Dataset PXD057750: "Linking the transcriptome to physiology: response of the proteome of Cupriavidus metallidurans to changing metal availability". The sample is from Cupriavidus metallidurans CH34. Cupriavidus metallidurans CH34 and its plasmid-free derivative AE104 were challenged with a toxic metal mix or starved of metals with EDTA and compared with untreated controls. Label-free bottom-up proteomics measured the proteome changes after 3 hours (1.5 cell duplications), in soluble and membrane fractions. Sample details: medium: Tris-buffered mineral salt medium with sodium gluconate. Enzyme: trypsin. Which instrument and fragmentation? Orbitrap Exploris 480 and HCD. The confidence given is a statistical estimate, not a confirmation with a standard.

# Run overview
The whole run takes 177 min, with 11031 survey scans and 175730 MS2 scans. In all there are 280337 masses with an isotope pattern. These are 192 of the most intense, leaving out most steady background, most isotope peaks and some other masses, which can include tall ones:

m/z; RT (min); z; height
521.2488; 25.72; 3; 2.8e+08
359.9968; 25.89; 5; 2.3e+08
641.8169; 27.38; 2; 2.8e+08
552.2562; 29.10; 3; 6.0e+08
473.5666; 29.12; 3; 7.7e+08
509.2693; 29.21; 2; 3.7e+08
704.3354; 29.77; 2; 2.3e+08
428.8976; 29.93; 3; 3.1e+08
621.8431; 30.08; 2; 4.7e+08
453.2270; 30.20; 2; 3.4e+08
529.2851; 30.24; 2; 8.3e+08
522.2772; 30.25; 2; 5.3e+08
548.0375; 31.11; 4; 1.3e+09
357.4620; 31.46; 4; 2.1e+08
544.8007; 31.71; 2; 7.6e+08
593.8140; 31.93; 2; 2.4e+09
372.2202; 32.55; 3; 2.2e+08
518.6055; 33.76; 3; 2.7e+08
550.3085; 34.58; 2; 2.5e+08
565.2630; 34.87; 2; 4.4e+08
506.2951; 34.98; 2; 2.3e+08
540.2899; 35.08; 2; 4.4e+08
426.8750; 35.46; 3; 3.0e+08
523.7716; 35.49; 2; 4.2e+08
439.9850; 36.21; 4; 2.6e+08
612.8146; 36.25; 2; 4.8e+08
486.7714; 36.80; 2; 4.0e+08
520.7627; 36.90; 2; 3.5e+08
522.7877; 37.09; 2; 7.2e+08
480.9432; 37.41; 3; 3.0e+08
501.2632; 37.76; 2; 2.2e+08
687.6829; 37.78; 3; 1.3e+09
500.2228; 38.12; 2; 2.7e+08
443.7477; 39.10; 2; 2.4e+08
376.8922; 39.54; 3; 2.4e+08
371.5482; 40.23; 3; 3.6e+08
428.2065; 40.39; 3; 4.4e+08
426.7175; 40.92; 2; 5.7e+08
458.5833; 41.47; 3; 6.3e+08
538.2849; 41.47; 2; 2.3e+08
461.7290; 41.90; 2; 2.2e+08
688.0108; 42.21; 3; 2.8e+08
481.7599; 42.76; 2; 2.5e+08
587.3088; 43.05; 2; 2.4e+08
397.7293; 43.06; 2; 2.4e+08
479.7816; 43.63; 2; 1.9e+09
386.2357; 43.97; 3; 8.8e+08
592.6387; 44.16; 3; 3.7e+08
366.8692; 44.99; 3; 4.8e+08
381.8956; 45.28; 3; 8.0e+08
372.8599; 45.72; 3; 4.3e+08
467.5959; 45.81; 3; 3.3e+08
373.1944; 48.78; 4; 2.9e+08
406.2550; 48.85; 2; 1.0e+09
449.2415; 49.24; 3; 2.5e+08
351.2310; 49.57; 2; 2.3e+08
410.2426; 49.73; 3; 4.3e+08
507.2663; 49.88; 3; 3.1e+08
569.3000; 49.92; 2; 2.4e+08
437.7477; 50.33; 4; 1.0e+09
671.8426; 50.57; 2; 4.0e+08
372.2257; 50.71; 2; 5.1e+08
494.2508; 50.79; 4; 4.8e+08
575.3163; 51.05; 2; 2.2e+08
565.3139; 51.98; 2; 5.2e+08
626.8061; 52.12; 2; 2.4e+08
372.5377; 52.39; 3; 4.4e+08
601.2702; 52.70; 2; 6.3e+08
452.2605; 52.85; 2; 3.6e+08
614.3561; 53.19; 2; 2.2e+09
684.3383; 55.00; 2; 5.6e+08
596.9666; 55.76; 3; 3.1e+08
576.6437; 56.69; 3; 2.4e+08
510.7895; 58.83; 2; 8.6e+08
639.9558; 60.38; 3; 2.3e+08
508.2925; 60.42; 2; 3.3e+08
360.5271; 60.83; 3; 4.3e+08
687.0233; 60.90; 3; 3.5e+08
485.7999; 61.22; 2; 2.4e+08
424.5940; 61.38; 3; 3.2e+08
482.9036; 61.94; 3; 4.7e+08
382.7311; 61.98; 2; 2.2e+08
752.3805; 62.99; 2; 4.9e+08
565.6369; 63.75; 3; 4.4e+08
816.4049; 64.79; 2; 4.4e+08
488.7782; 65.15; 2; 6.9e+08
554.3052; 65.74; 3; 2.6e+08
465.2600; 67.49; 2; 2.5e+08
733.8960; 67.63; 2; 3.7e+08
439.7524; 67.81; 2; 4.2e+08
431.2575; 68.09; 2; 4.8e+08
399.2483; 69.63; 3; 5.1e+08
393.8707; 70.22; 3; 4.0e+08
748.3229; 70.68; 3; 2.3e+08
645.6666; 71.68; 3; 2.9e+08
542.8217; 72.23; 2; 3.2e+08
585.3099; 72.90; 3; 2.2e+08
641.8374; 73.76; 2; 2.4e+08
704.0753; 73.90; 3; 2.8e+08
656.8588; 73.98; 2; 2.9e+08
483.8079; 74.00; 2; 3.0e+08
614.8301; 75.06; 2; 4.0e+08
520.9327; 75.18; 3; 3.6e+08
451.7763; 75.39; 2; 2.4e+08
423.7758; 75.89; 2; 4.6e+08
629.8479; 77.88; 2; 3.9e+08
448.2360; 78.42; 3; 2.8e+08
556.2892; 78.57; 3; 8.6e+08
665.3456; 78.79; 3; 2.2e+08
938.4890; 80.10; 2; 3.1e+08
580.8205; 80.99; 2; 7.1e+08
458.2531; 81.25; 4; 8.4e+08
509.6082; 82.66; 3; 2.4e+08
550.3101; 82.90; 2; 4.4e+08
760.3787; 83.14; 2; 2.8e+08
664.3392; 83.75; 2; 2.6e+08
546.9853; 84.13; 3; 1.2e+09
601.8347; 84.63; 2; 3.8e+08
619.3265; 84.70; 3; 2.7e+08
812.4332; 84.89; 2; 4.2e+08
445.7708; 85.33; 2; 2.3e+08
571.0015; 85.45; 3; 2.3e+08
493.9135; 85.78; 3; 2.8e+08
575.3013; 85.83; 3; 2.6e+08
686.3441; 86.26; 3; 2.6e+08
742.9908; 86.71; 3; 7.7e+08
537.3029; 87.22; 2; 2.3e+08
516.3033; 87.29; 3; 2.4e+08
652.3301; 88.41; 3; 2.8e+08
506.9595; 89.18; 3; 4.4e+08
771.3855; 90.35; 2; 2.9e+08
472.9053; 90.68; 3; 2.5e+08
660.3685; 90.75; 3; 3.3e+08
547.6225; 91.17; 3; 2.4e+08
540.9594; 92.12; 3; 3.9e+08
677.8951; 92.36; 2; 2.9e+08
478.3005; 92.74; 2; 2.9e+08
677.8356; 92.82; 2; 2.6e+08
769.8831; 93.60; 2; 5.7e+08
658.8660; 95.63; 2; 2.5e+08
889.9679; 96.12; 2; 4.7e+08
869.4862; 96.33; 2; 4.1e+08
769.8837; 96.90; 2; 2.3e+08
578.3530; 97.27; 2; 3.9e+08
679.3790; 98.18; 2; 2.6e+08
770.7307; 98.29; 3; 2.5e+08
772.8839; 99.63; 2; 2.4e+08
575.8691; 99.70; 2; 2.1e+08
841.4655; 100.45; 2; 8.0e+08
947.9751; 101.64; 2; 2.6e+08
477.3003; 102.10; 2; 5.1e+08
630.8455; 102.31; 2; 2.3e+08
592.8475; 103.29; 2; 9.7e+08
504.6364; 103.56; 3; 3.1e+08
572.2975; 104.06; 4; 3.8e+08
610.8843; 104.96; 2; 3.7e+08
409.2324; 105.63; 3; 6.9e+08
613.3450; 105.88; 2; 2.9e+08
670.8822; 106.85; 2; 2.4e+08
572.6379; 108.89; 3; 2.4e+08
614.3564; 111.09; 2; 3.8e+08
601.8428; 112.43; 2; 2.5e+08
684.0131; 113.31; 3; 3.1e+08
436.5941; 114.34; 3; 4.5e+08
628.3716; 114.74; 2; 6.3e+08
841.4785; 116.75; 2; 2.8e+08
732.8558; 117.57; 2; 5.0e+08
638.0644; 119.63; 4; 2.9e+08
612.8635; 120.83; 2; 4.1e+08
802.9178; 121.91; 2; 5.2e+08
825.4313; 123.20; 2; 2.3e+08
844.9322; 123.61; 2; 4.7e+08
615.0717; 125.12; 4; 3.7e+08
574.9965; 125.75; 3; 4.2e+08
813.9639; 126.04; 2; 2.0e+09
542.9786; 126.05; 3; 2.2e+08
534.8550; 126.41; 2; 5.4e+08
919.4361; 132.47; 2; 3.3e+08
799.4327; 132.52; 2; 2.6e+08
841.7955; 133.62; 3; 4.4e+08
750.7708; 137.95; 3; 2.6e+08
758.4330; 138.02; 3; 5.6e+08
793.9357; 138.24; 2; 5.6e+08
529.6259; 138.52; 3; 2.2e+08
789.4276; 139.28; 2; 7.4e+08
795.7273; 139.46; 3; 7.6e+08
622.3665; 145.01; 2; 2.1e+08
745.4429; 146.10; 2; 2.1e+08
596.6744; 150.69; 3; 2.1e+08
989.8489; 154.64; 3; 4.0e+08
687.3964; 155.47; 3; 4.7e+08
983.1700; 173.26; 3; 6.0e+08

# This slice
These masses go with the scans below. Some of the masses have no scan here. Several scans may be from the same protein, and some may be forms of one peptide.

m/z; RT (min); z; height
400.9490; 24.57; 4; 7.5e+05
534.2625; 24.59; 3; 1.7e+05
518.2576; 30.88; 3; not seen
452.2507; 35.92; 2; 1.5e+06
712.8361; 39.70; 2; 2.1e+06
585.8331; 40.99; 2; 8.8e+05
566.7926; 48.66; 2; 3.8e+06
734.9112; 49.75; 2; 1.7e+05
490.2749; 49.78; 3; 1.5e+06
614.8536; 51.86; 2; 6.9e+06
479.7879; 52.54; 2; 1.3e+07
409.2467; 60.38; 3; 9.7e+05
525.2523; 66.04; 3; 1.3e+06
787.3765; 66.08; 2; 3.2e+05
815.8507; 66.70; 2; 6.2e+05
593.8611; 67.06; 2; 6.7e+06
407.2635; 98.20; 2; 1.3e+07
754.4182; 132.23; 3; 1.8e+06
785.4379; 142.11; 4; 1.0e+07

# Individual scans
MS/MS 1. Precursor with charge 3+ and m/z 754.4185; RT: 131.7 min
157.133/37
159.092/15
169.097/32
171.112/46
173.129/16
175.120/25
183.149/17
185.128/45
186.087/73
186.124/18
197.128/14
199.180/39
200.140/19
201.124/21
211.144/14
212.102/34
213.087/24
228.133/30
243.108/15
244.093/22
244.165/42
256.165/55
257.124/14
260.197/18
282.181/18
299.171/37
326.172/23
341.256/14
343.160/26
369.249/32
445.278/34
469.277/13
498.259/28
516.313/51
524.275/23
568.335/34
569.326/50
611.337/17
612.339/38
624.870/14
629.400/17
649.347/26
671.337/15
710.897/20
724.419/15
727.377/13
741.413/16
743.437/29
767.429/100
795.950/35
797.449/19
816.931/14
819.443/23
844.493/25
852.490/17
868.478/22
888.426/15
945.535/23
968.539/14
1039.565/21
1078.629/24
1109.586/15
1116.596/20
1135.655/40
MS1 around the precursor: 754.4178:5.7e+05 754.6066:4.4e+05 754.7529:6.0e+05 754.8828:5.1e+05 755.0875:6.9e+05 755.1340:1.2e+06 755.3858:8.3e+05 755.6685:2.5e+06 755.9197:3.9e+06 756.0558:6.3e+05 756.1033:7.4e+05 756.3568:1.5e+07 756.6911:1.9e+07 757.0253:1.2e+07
Ion assignments: {"244.165": "y2", "569.326": "y5", "767.429": "y7", "1109.586": "y10", "185.128": "b2", "256.165": "b3", "369.249": "b4", "741.413": "b8", "968.539": "b10", "157.133": "a2", "341.256": "a4", "299.171": "internal VQA", "326.172": "internal PDL", "343.160": "internal DVQ"}
Sequence: LAALLSGDVQAIENVPTPDLPK 0.90

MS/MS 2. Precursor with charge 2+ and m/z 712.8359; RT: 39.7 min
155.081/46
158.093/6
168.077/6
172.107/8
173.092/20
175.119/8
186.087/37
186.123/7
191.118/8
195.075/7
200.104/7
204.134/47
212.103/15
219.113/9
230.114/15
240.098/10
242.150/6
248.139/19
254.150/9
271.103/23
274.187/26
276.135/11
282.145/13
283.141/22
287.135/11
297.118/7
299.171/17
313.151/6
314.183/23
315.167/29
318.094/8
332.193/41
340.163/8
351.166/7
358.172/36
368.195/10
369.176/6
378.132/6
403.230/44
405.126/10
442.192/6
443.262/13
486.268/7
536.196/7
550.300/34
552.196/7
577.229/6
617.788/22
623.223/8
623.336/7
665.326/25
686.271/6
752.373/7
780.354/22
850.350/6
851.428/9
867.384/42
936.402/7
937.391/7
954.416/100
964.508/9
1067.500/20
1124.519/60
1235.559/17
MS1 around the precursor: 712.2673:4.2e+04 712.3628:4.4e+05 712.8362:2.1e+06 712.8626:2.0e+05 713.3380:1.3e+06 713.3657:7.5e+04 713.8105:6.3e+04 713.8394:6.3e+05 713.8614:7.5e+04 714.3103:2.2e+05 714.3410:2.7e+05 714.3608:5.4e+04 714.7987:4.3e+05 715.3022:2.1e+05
Ion assignments: {"204.134": "y2", "332.193": "y3", "403.230": "y4", "550.300": "y5", "665.326": "y6", "780.354": "y7", "867.384": "y8", "954.416": "y9", "1067.500": "y10", "1124.519": "y11", "173.092": "b2", "358.172": "b4", "186.123": "y2-H2O", "314.183": "y3-H2O", "315.167": "y3-NH3", "936.402": "y9-H2O", "937.391": "y9-NH3", "1235.559": "y12-NH3", "617.788": "y12-H2O++", "155.081": "b2-H2O", "283.141": "b3-H2O", "340.163": "b4-H2O", "158.093": "internal QG-CO", "172.107": "internal AQ-CO", "186.087": "internal QG", "191.118": "internal FA-CO", "200.104": "internal AQ", "212.103": "internal TQ-H2O", "219.113": "internal FA", "230.114": "internal TQ", "287.135": "internal TQG", "299.171": "internal QGL", "318.094": "internal SDD", "378.132": "internal DDF", "405.126": "internal SSDD"}
Sequence: ATQGLSSDDFAQGK 0.99

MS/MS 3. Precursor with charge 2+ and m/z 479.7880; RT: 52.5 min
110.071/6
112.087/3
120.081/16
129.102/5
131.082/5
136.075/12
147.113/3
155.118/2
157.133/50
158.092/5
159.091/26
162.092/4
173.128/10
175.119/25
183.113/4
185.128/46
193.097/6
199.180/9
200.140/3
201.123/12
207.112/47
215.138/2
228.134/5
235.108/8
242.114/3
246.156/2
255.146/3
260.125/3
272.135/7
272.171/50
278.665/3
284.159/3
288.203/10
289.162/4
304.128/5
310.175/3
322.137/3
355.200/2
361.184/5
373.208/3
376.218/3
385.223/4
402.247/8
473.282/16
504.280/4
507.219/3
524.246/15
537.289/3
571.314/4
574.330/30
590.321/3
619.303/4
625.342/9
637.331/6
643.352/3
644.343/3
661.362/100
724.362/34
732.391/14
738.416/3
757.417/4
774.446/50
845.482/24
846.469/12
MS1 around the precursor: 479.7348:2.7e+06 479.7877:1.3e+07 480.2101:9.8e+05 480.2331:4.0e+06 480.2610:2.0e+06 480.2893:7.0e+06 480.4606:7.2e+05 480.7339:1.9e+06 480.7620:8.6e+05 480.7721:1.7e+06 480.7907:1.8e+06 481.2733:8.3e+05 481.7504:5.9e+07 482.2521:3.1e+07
Ion assignments: {"175.119": "y1", "289.162": "y2", "402.247": "y3", "473.282": "y4", "574.330": "y5", "661.362": "y6", "774.446": "y7", "845.482": "y8", "185.128": "b2", "158.092": "y1-NH3", "272.135": "y2-NH3", "385.223": "y3-NH3", "278.665": "y5-H2O++", "643.352": "y6-H2O", "757.417": "y7-NH3", "157.133": "a2", "173.128": "internal IS-CO", "183.113": "internal IS-H2O", "200.140": "internal IN-CO", "201.123": "internal IS", "228.134": "internal IN", "242.114": "internal STA-H2O", "260.125": "internal STA", "373.208": "internal AIST", "112.087": "immonium R-NH3"}
Sequence: LAISTAINR 0.99
Probably mixed in: SFSLYGER (2+), giving b2 235.108, b3 322.137, y3 361.184, y4 524.246, y5 637.331, y6 724.362

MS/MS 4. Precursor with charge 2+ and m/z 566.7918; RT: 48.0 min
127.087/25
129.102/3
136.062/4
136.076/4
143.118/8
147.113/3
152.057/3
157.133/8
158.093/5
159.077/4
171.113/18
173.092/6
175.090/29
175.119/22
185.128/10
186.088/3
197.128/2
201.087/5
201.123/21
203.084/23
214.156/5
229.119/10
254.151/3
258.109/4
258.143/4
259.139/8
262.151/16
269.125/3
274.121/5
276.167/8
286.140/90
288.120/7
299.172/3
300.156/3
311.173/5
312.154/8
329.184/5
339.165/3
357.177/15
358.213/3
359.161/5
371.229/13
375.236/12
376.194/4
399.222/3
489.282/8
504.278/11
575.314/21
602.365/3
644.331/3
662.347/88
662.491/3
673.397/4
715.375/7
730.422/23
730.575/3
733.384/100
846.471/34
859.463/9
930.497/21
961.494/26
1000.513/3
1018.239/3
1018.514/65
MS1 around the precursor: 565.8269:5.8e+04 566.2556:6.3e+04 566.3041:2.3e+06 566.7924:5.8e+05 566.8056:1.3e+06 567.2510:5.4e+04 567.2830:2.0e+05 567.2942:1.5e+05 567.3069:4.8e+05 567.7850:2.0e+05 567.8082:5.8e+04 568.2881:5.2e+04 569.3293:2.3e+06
Ion assignments: {"175.119": "y1", "262.151": "y2", "376.194": "y3", "489.282": "y4", "602.365": "y5", "673.397": "y6", "730.422": "y7", "859.463": "y8", "930.497": "y9", "203.084": "b2", "274.121": "b3", "158.093": "y1-NH3", "175.090": "a2", "258.109": "internal AEG"}
Sequence: AMAEGALLNSR 0.99
Probably mixed in: IGDLASAEVTR (2+), giving b2 171.113, y2 276.167, b3 286.140, y3 375.236, b4 399.222, y4 504.278, y5 575.314, y6 662.347, y7 733.384, y8 846.471, y9 961.494, y10 1018.514

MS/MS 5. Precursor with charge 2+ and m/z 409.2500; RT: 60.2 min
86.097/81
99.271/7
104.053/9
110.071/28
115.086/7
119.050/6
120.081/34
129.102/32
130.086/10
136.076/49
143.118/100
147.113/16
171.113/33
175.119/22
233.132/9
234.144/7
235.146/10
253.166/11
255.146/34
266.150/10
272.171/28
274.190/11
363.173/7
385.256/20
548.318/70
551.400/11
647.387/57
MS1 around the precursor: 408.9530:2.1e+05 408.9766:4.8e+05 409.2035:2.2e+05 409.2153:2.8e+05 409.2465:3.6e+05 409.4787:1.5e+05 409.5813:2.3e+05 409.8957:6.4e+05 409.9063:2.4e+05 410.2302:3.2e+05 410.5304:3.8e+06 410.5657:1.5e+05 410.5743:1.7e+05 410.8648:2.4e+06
Ion assignments: {"175.119": "y1", "272.171": "y2", "385.256": "y3", "548.318": "y4", "647.387": "y5", "171.113": "b2", "255.146": "y2-NH3", "266.150": "y4-NH3++", "143.118": "a2", "86.097": "immonium L/I", "136.076": "immonium Y"}
Sequence: GIVYIPR 0.90

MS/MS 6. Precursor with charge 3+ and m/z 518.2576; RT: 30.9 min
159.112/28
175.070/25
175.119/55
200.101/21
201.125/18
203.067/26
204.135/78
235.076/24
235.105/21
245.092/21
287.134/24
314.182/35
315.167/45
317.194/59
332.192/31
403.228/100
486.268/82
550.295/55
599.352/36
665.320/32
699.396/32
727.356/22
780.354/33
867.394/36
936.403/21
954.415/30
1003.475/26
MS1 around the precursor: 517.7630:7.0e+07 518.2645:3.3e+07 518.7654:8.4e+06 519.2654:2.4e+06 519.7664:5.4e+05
Against scan 2, the neutral mass is about 128.09 Da heavier. The peaks in common include scan 2's y2, y3, y4, y5, y6, y7, y8 and y9. Shifted by that mass: scan 2's b4 to 486.268 (b5 here).
Ion assignments: {"204.135": "y2", "332.192": "y3", "403.228": "y4", "550.295": "y5", "665.320": "y6", "780.354": "y7", "867.394": "y8", "954.415": "y9", "486.268": "b5", "599.352": "b6", "1003.475": "b10", "314.182": "y3-H2O", "315.167": "y3-NH3", "936.403": "y9-H2O", "175.070": "internal SS", "201.125": "internal LS", "203.067": "internal SD", "287.134": "internal TQG"}
Sequence: KATQGLSSDDFAQGK 0.99

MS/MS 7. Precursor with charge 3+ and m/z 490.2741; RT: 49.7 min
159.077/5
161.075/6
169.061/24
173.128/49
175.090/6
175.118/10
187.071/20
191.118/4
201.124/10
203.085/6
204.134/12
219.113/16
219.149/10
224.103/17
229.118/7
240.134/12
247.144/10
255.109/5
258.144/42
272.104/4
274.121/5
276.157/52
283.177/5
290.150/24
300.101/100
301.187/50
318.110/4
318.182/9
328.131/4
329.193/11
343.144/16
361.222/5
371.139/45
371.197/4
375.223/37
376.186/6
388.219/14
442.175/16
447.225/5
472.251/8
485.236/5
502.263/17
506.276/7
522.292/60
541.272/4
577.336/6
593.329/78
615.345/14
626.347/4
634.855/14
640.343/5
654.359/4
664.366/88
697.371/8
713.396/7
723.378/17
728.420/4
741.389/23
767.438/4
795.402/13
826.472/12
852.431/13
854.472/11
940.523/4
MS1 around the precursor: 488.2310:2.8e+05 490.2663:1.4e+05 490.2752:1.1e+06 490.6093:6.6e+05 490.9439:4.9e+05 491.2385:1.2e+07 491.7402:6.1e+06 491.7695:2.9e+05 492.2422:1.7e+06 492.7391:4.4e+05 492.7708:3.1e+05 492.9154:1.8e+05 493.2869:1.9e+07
Ion assignments: {"204.134": "y2", "301.187": "y3", "388.219": "y4", "502.263": "y5", "615.345": "y6", "728.420": "y7", "577.336": "y11++", "634.855": "y12++", "201.124": "b2", "472.251": "b4", "640.343": "b6", "741.389": "b7", "371.197": "b7++", "854.472": "b8", "283.177": "y3-H2O", "485.236": "y5-NH3", "723.378": "b7-H2O", "173.128": "a2", "713.396": "a7", "826.472": "a8"}
Sequence: SLDRPATILNSPGK 0.99

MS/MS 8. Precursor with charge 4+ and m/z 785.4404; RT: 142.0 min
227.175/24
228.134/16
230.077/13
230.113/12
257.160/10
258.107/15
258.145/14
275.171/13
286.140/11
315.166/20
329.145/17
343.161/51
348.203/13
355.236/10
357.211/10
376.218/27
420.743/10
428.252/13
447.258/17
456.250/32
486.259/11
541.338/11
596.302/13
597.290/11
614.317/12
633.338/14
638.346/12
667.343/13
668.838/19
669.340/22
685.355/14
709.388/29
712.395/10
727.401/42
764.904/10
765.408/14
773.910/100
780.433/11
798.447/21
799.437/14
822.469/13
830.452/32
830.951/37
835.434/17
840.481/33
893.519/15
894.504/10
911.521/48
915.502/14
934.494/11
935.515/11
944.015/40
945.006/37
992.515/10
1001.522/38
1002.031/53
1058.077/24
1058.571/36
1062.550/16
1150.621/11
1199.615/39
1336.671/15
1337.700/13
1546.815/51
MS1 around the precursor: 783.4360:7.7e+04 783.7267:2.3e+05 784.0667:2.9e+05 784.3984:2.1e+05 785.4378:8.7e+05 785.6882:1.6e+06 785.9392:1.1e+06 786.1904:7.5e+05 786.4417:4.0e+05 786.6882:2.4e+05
Ion assignments: {"275.171": "y2", "376.218": "y3", "447.258": "y4", "633.338": "y5", "835.434": "y7", "934.494": "y8", "1062.550": "y9", "1199.615": "y10", "1336.671": "y11", "668.838": "y11++", "1546.815": "y13", "773.910": "y13++", "830.452": "y14++", "915.502": "y16++", "944.015": "y17++", "1001.522": "y18++", "1058.077": "y19++", "227.175": "b2", "355.236": "b3", "727.401": "b7", "840.481": "b8", "911.521": "b9", "257.160": "y2-H2O", "258.145": "y2-NH3", "764.904": "y13-H2O++", "765.408": "y13-NH3++", "935.515": "y17-NH3++", "992.515": "y18-H2O++", "638.346": "b6-H2O", "709.388": "b7-H2O", "822.469": "b8-H2O", "893.519": "b9-H2O", "894.504": "b9-NH3", "228.134": "internal QV", "230.077": "internal DGG", "230.113": "internal TQ", "258.107": "internal QE", "286.140": "internal LDG", "329.145": "internal QEA", "343.161": "internal LDGG", "348.203": "internal PIH", "357.211": "internal ATAI", "669.340": "y11++ isotope", "830.951": "y14++ isotope", "1002.031": "y18++ isotope", "1058.571": "y19++ isotope"}
Sequence: LLQEATAIAILDGGIIPIHHQVTTWATQK 0.99

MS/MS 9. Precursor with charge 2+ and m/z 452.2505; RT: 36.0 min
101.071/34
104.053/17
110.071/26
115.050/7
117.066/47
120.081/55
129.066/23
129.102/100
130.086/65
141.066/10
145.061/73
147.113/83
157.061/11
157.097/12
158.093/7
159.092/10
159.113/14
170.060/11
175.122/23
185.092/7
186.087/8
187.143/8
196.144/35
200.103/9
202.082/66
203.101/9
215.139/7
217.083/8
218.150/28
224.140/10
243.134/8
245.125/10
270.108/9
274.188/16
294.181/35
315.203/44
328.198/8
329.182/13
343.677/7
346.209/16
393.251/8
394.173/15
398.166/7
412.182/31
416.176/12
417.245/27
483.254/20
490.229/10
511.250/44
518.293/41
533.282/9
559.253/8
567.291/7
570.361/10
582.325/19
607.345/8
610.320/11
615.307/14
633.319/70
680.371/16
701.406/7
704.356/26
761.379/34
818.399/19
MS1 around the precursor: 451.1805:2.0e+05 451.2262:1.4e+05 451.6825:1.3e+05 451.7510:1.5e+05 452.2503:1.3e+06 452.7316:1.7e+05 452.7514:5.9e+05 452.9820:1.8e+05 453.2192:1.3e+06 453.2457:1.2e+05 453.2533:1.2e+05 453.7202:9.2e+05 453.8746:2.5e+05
Ion assignments: {"147.113": "y1", "218.150": "y2", "315.203": "y3", "570.361": "y6", "701.406": "y7", "203.101": "b2", "490.229": "b5", "129.102": "y1-H2O", "130.086": "y1-NH3", "185.092": "b2-H2O", "104.053": "immonium M"}
Sequence: TTMVGVPAK 0.99

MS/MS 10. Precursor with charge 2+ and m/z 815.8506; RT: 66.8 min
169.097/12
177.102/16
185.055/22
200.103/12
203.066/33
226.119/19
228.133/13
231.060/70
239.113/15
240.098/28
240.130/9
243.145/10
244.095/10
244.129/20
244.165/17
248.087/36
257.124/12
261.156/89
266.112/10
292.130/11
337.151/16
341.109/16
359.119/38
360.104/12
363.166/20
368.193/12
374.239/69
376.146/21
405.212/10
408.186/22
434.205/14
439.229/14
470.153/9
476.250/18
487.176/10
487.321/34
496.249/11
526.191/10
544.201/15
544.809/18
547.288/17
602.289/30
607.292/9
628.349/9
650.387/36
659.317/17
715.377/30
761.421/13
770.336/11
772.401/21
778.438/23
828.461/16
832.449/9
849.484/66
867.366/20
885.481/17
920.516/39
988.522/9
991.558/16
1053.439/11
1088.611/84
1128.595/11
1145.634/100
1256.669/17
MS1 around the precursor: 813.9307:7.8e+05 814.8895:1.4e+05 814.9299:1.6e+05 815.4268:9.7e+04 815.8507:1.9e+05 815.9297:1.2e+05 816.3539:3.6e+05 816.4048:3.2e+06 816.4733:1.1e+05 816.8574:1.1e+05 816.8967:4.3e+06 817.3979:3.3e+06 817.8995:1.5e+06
Ion assignments: {"244.165": "y2", "867.366": "y7", "1053.439": "y8", "363.166": "b4", "177.102": "a2"}
Sequence: GFGTTNWGEYC[Carbamidomethyl]NPK 0.90

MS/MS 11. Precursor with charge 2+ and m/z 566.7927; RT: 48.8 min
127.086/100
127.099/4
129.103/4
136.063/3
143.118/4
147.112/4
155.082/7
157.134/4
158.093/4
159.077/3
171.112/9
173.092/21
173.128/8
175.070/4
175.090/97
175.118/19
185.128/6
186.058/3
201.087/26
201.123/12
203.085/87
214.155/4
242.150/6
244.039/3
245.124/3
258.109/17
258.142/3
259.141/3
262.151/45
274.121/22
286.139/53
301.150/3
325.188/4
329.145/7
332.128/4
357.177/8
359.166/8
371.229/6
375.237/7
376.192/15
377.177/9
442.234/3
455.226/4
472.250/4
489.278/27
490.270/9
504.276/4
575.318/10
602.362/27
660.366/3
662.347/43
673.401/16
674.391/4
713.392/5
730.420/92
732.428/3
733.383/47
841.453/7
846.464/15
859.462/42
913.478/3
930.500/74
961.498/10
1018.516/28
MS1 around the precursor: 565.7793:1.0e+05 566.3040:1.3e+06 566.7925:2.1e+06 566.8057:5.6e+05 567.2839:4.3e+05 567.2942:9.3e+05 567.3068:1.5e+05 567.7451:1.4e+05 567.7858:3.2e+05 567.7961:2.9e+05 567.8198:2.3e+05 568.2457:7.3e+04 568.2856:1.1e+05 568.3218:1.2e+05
Same precursor as scan 4. Recurring here: that scan's y2, y3, y4, y5, y6, y7, y8 and y9.
Ion assignments: {"175.118": "y1", "262.151": "y2", "376.192": "y3", "489.278": "y4", "602.362": "y5", "673.401": "y6", "730.420": "y7", "859.462": "y8", "930.500": "y9", "203.085": "b2", "274.121": "b3", "158.093": "y1-NH3", "245.124": "y2-NH3", "359.166": "y3-NH3", "472.250": "y4-NH3", "713.392": "y7-NH3", "841.453": "y8-H2O", "913.478": "y9-NH3", "175.090": "a2", "157.134": "internal AL-CO", "173.092": "internal AE-CO", "185.128": "internal AL", "201.087": "internal AE", "242.150": "internal GAL", "258.109": "internal AEG", "329.145": "internal AEGA", "332.128": "internal MAE"}
Sequence: AMAEGALLNSR 0.99
Probably mixed in: IGDLASAEVTR (2+), giving b2 171.112, b3 286.139, y3 375.237, y4 504.276, y5 575.318, y6 662.347, y7 733.383, y8 846.464, y9 961.498, y10 1018.516

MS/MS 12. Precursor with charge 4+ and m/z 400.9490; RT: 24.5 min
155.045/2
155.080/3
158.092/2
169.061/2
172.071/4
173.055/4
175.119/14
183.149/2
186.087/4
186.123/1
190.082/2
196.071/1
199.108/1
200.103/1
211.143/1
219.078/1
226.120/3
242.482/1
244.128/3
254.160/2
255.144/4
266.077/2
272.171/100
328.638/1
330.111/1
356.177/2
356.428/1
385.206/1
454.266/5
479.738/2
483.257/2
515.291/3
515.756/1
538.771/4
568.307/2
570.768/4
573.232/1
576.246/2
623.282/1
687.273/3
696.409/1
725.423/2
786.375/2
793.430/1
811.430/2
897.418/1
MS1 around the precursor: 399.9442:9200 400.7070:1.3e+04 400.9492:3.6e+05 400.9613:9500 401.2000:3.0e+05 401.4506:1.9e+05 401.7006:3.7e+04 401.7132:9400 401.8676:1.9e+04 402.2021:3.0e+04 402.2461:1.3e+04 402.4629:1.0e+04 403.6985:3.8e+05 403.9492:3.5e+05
Ion assignments: {"175.119": "y1", "272.171": "y2", "515.291": "y4", "725.423": "y6", "242.482": "y6+++", "173.055": "b2", "158.092": "y1-NH3", "254.160": "y2-H2O", "255.144": "y2-NH3", "155.045": "b2-H2O", "183.149": "internal PL-CO", "186.087": "internal GQ", "200.103": "internal QA", "211.143": "internal PL", "219.078": "internal AM[Oxidation]", "244.128": "internal DK", "454.266": "internal PLKD"}
Sequence: DGQAM[Oxidation]DKNPLKDPR 0.90

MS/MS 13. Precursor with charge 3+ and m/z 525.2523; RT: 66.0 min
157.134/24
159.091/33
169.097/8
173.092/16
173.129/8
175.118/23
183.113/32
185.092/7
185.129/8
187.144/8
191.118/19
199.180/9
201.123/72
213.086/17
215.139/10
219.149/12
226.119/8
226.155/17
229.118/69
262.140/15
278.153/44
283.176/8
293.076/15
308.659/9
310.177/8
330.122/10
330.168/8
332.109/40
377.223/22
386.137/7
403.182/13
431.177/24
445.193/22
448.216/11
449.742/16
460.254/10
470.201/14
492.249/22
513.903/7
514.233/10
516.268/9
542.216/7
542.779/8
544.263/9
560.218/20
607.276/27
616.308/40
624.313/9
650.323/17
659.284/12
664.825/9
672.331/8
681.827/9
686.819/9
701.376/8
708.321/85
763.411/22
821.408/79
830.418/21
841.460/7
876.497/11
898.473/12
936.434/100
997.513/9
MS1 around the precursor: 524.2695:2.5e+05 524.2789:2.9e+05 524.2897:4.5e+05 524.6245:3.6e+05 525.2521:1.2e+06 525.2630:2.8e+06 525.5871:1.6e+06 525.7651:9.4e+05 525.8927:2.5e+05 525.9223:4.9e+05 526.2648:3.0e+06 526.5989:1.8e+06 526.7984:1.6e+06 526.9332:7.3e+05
Ion assignments: {"262.140": "y2", "448.216": "y3", "616.308": "y5", "308.659": "y5++", "841.460": "y7", "898.473": "y8", "449.742": "y8++", "542.779": "y9++", "624.313": "y10++", "681.827": "y11++", "159.091": "immonium W"}
Sequence: NPDYWGPKPAWDK 0.90
Probably mixed in: IDITDDVMK (2+), giving b2 229.118, y2 278.153, y3 377.223, y4 492.249, y5 607.276, y6 708.321, y7 821.408, y8 936.434

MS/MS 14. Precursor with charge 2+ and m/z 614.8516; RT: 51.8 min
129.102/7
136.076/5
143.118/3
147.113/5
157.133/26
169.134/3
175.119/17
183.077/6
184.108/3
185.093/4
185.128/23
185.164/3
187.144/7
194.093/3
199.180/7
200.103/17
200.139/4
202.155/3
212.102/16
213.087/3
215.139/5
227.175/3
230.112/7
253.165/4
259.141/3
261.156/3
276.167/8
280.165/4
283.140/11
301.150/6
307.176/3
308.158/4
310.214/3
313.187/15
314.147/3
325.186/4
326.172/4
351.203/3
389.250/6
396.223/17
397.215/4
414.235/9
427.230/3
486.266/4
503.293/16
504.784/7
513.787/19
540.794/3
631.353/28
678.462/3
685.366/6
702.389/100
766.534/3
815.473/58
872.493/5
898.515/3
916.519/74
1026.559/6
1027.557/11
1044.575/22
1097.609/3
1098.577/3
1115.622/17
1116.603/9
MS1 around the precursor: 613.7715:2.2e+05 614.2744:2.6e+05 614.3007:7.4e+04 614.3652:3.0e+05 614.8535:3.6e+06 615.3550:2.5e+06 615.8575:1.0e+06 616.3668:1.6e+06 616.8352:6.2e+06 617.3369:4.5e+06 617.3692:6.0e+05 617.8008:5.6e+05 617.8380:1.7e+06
Ion assignments: {"175.119": "y1", "276.167": "y2", "389.250": "y3", "503.293": "y4", "631.353": "y5", "702.389": "y6", "815.473": "y7", "916.519": "y8", "1044.575": "y9", "1115.622": "y10", "185.128": "b2", "313.187": "b3", "414.235": "b4", "259.141": "y2-NH3", "486.266": "y4-NH3", "307.176": "y5-H2O++", "685.366": "y6-NH3", "898.515": "y8-H2O", "1026.559": "y9-H2O", "1027.557": "y9-NH3", "513.787": "y9-H2O++", "1097.609": "y10-H2O", "1098.577": "y10-NH3", "396.223": "b4-H2O", "157.133": "a2", "187.144": "internal TI-CO", "200.103": "internal AQ", "212.102": "internal QT-H2O", "215.139": "internal TI", "230.112": "internal QT", "283.140": "internal AQT-H2O", "301.150": "internal AQT", "314.147": "internal AQN", "427.230": "internal IAQN"}
Sequence: IAQTIAQNLTR 0.99

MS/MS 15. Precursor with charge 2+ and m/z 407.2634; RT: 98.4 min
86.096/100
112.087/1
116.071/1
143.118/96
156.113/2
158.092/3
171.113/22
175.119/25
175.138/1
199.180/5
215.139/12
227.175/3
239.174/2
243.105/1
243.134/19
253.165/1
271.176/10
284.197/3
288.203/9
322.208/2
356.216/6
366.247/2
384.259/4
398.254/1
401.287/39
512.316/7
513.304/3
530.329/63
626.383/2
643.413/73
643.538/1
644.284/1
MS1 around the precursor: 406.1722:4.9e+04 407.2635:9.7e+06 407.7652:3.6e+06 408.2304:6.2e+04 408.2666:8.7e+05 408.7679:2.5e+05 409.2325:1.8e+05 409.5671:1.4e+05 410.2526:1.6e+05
Ion assignments: {"175.119": "y1", "288.203": "y2", "401.287": "y3", "530.329": "y4", "643.413": "y5", "322.208": "y5++", "171.113": "b2", "284.197": "b3", "158.092": "y1-NH3", "271.176": "y2-NH3", "384.259": "y3-NH3", "512.316": "y4-H2O", "513.304": "y4-NH3", "626.383": "y5-NH3", "143.118": "a2", "398.254": "parent-H2O++", "199.180": "internal LL-CO", "215.139": "internal LE-CO", "227.175": "internal LL", "243.134": "internal LE", "356.216": "internal LLE", "86.096": "immonium L/I", "112.087": "immonium R-NH3"}
Sequence: GLLELIR 0.95

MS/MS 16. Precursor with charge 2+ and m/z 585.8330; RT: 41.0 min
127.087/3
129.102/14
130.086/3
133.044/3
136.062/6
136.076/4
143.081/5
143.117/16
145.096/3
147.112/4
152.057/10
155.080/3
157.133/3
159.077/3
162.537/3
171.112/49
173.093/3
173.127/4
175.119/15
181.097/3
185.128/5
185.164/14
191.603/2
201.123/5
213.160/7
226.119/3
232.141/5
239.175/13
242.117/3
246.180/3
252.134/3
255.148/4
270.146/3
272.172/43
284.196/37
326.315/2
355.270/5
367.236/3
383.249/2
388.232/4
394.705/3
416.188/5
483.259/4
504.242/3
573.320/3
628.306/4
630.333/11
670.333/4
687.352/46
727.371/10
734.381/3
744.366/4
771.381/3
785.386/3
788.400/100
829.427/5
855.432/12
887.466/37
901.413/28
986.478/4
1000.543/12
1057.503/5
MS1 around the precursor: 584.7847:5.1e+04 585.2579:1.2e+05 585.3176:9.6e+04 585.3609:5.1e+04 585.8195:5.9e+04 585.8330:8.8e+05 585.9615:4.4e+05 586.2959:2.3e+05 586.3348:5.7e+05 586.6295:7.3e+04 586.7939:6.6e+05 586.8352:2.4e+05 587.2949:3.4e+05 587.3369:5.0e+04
Ion assignments: {"175.119": "y1", "232.141": "y2", "388.232": "y4", "630.333": "y7", "687.352": "y8", "788.400": "y9", "394.705": "y9++", "887.466": "y10", "1000.543": "y11", "171.112": "b2", "284.196": "b3", "670.333": "y8-NH3", "771.381": "y9-NH3", "143.117": "a2", "157.133": "internal AL-CO", "159.077": "internal TG", "173.127": "internal VT-CO", "185.128": "internal AL", "185.164": "internal LV-CO", "201.123": "internal VT", "213.160": "internal LV"}
Sequence: VALVTGGGQGVGR 0.99

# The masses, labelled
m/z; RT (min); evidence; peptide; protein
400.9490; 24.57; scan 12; DGQAM[Oxidation]DKNPLKDPR; dppA
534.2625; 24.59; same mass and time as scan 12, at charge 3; DGQAM[Oxidation]DKNPLKDPR; dppA
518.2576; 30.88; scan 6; KATQGLSSDDFAQGK; dppA
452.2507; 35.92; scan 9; TTMVGVPAK; Competence/damage-induced protein, CinA-like protein (Q1LIV5)
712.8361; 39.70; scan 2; ATQGLSSDDFAQGK; dppA
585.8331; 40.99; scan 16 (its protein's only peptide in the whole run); VALVTGGGQGVGR; Short-chain dehydrogenase/reductase SDR (Q1LK45) (rests on one peptide)
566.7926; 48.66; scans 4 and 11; AMAEGALLNSR; Competence/damage-induced protein, CinA-like protein (Q1LIV5)
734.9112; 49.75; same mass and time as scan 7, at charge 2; SLDRPATILNSPGK; dppA
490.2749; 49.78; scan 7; SLDRPATILNSPGK; dppA
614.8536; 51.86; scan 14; IAQTIAQNLTR; dppA
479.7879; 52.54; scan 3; LAISTAINR; dppA
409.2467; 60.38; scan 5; GIVYIPR; dppA
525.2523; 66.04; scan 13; NPDYWGPKPAWDK; dppA
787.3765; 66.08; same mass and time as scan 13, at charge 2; NPDYWGPKPAWDK; dppA
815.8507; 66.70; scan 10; GFGTTNWGEYC[Carbamidomethyl]NPK; dppA
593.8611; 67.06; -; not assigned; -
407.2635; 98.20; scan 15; GLLELIR; Competence/damage-induced protein, CinA-like protein (Q1LIV5)
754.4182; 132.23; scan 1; LAALLSGDVQAIENVPTPDLPK; dppA
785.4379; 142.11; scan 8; LLQEATAIAILDGGIIPIHHQVTTWATQK; dppA

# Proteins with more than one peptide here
- Scans 1, 2, 3, 5, 6, 7, 8, 10, 12, 13 and 14: 11 peptides of Periplasmic dipeptide transport protein (ABC-type dipeptide transport system, periplasmic component) (dppA, Q1LIJ6). These scans cover residues 117-130, 173-187, 211-223, 236-257, 293-306, 309-317, 387-397, 451-464 and 484-519 of its 535 residues.
- Scans 4, 9, 11 and 15: 3 peptides of Competence/damage-induced protein, CinA-like protein (Rmet_3049, Q1LIV5). These scans cover residues 63-71, 86-96 and 156-162 of its 165 residues.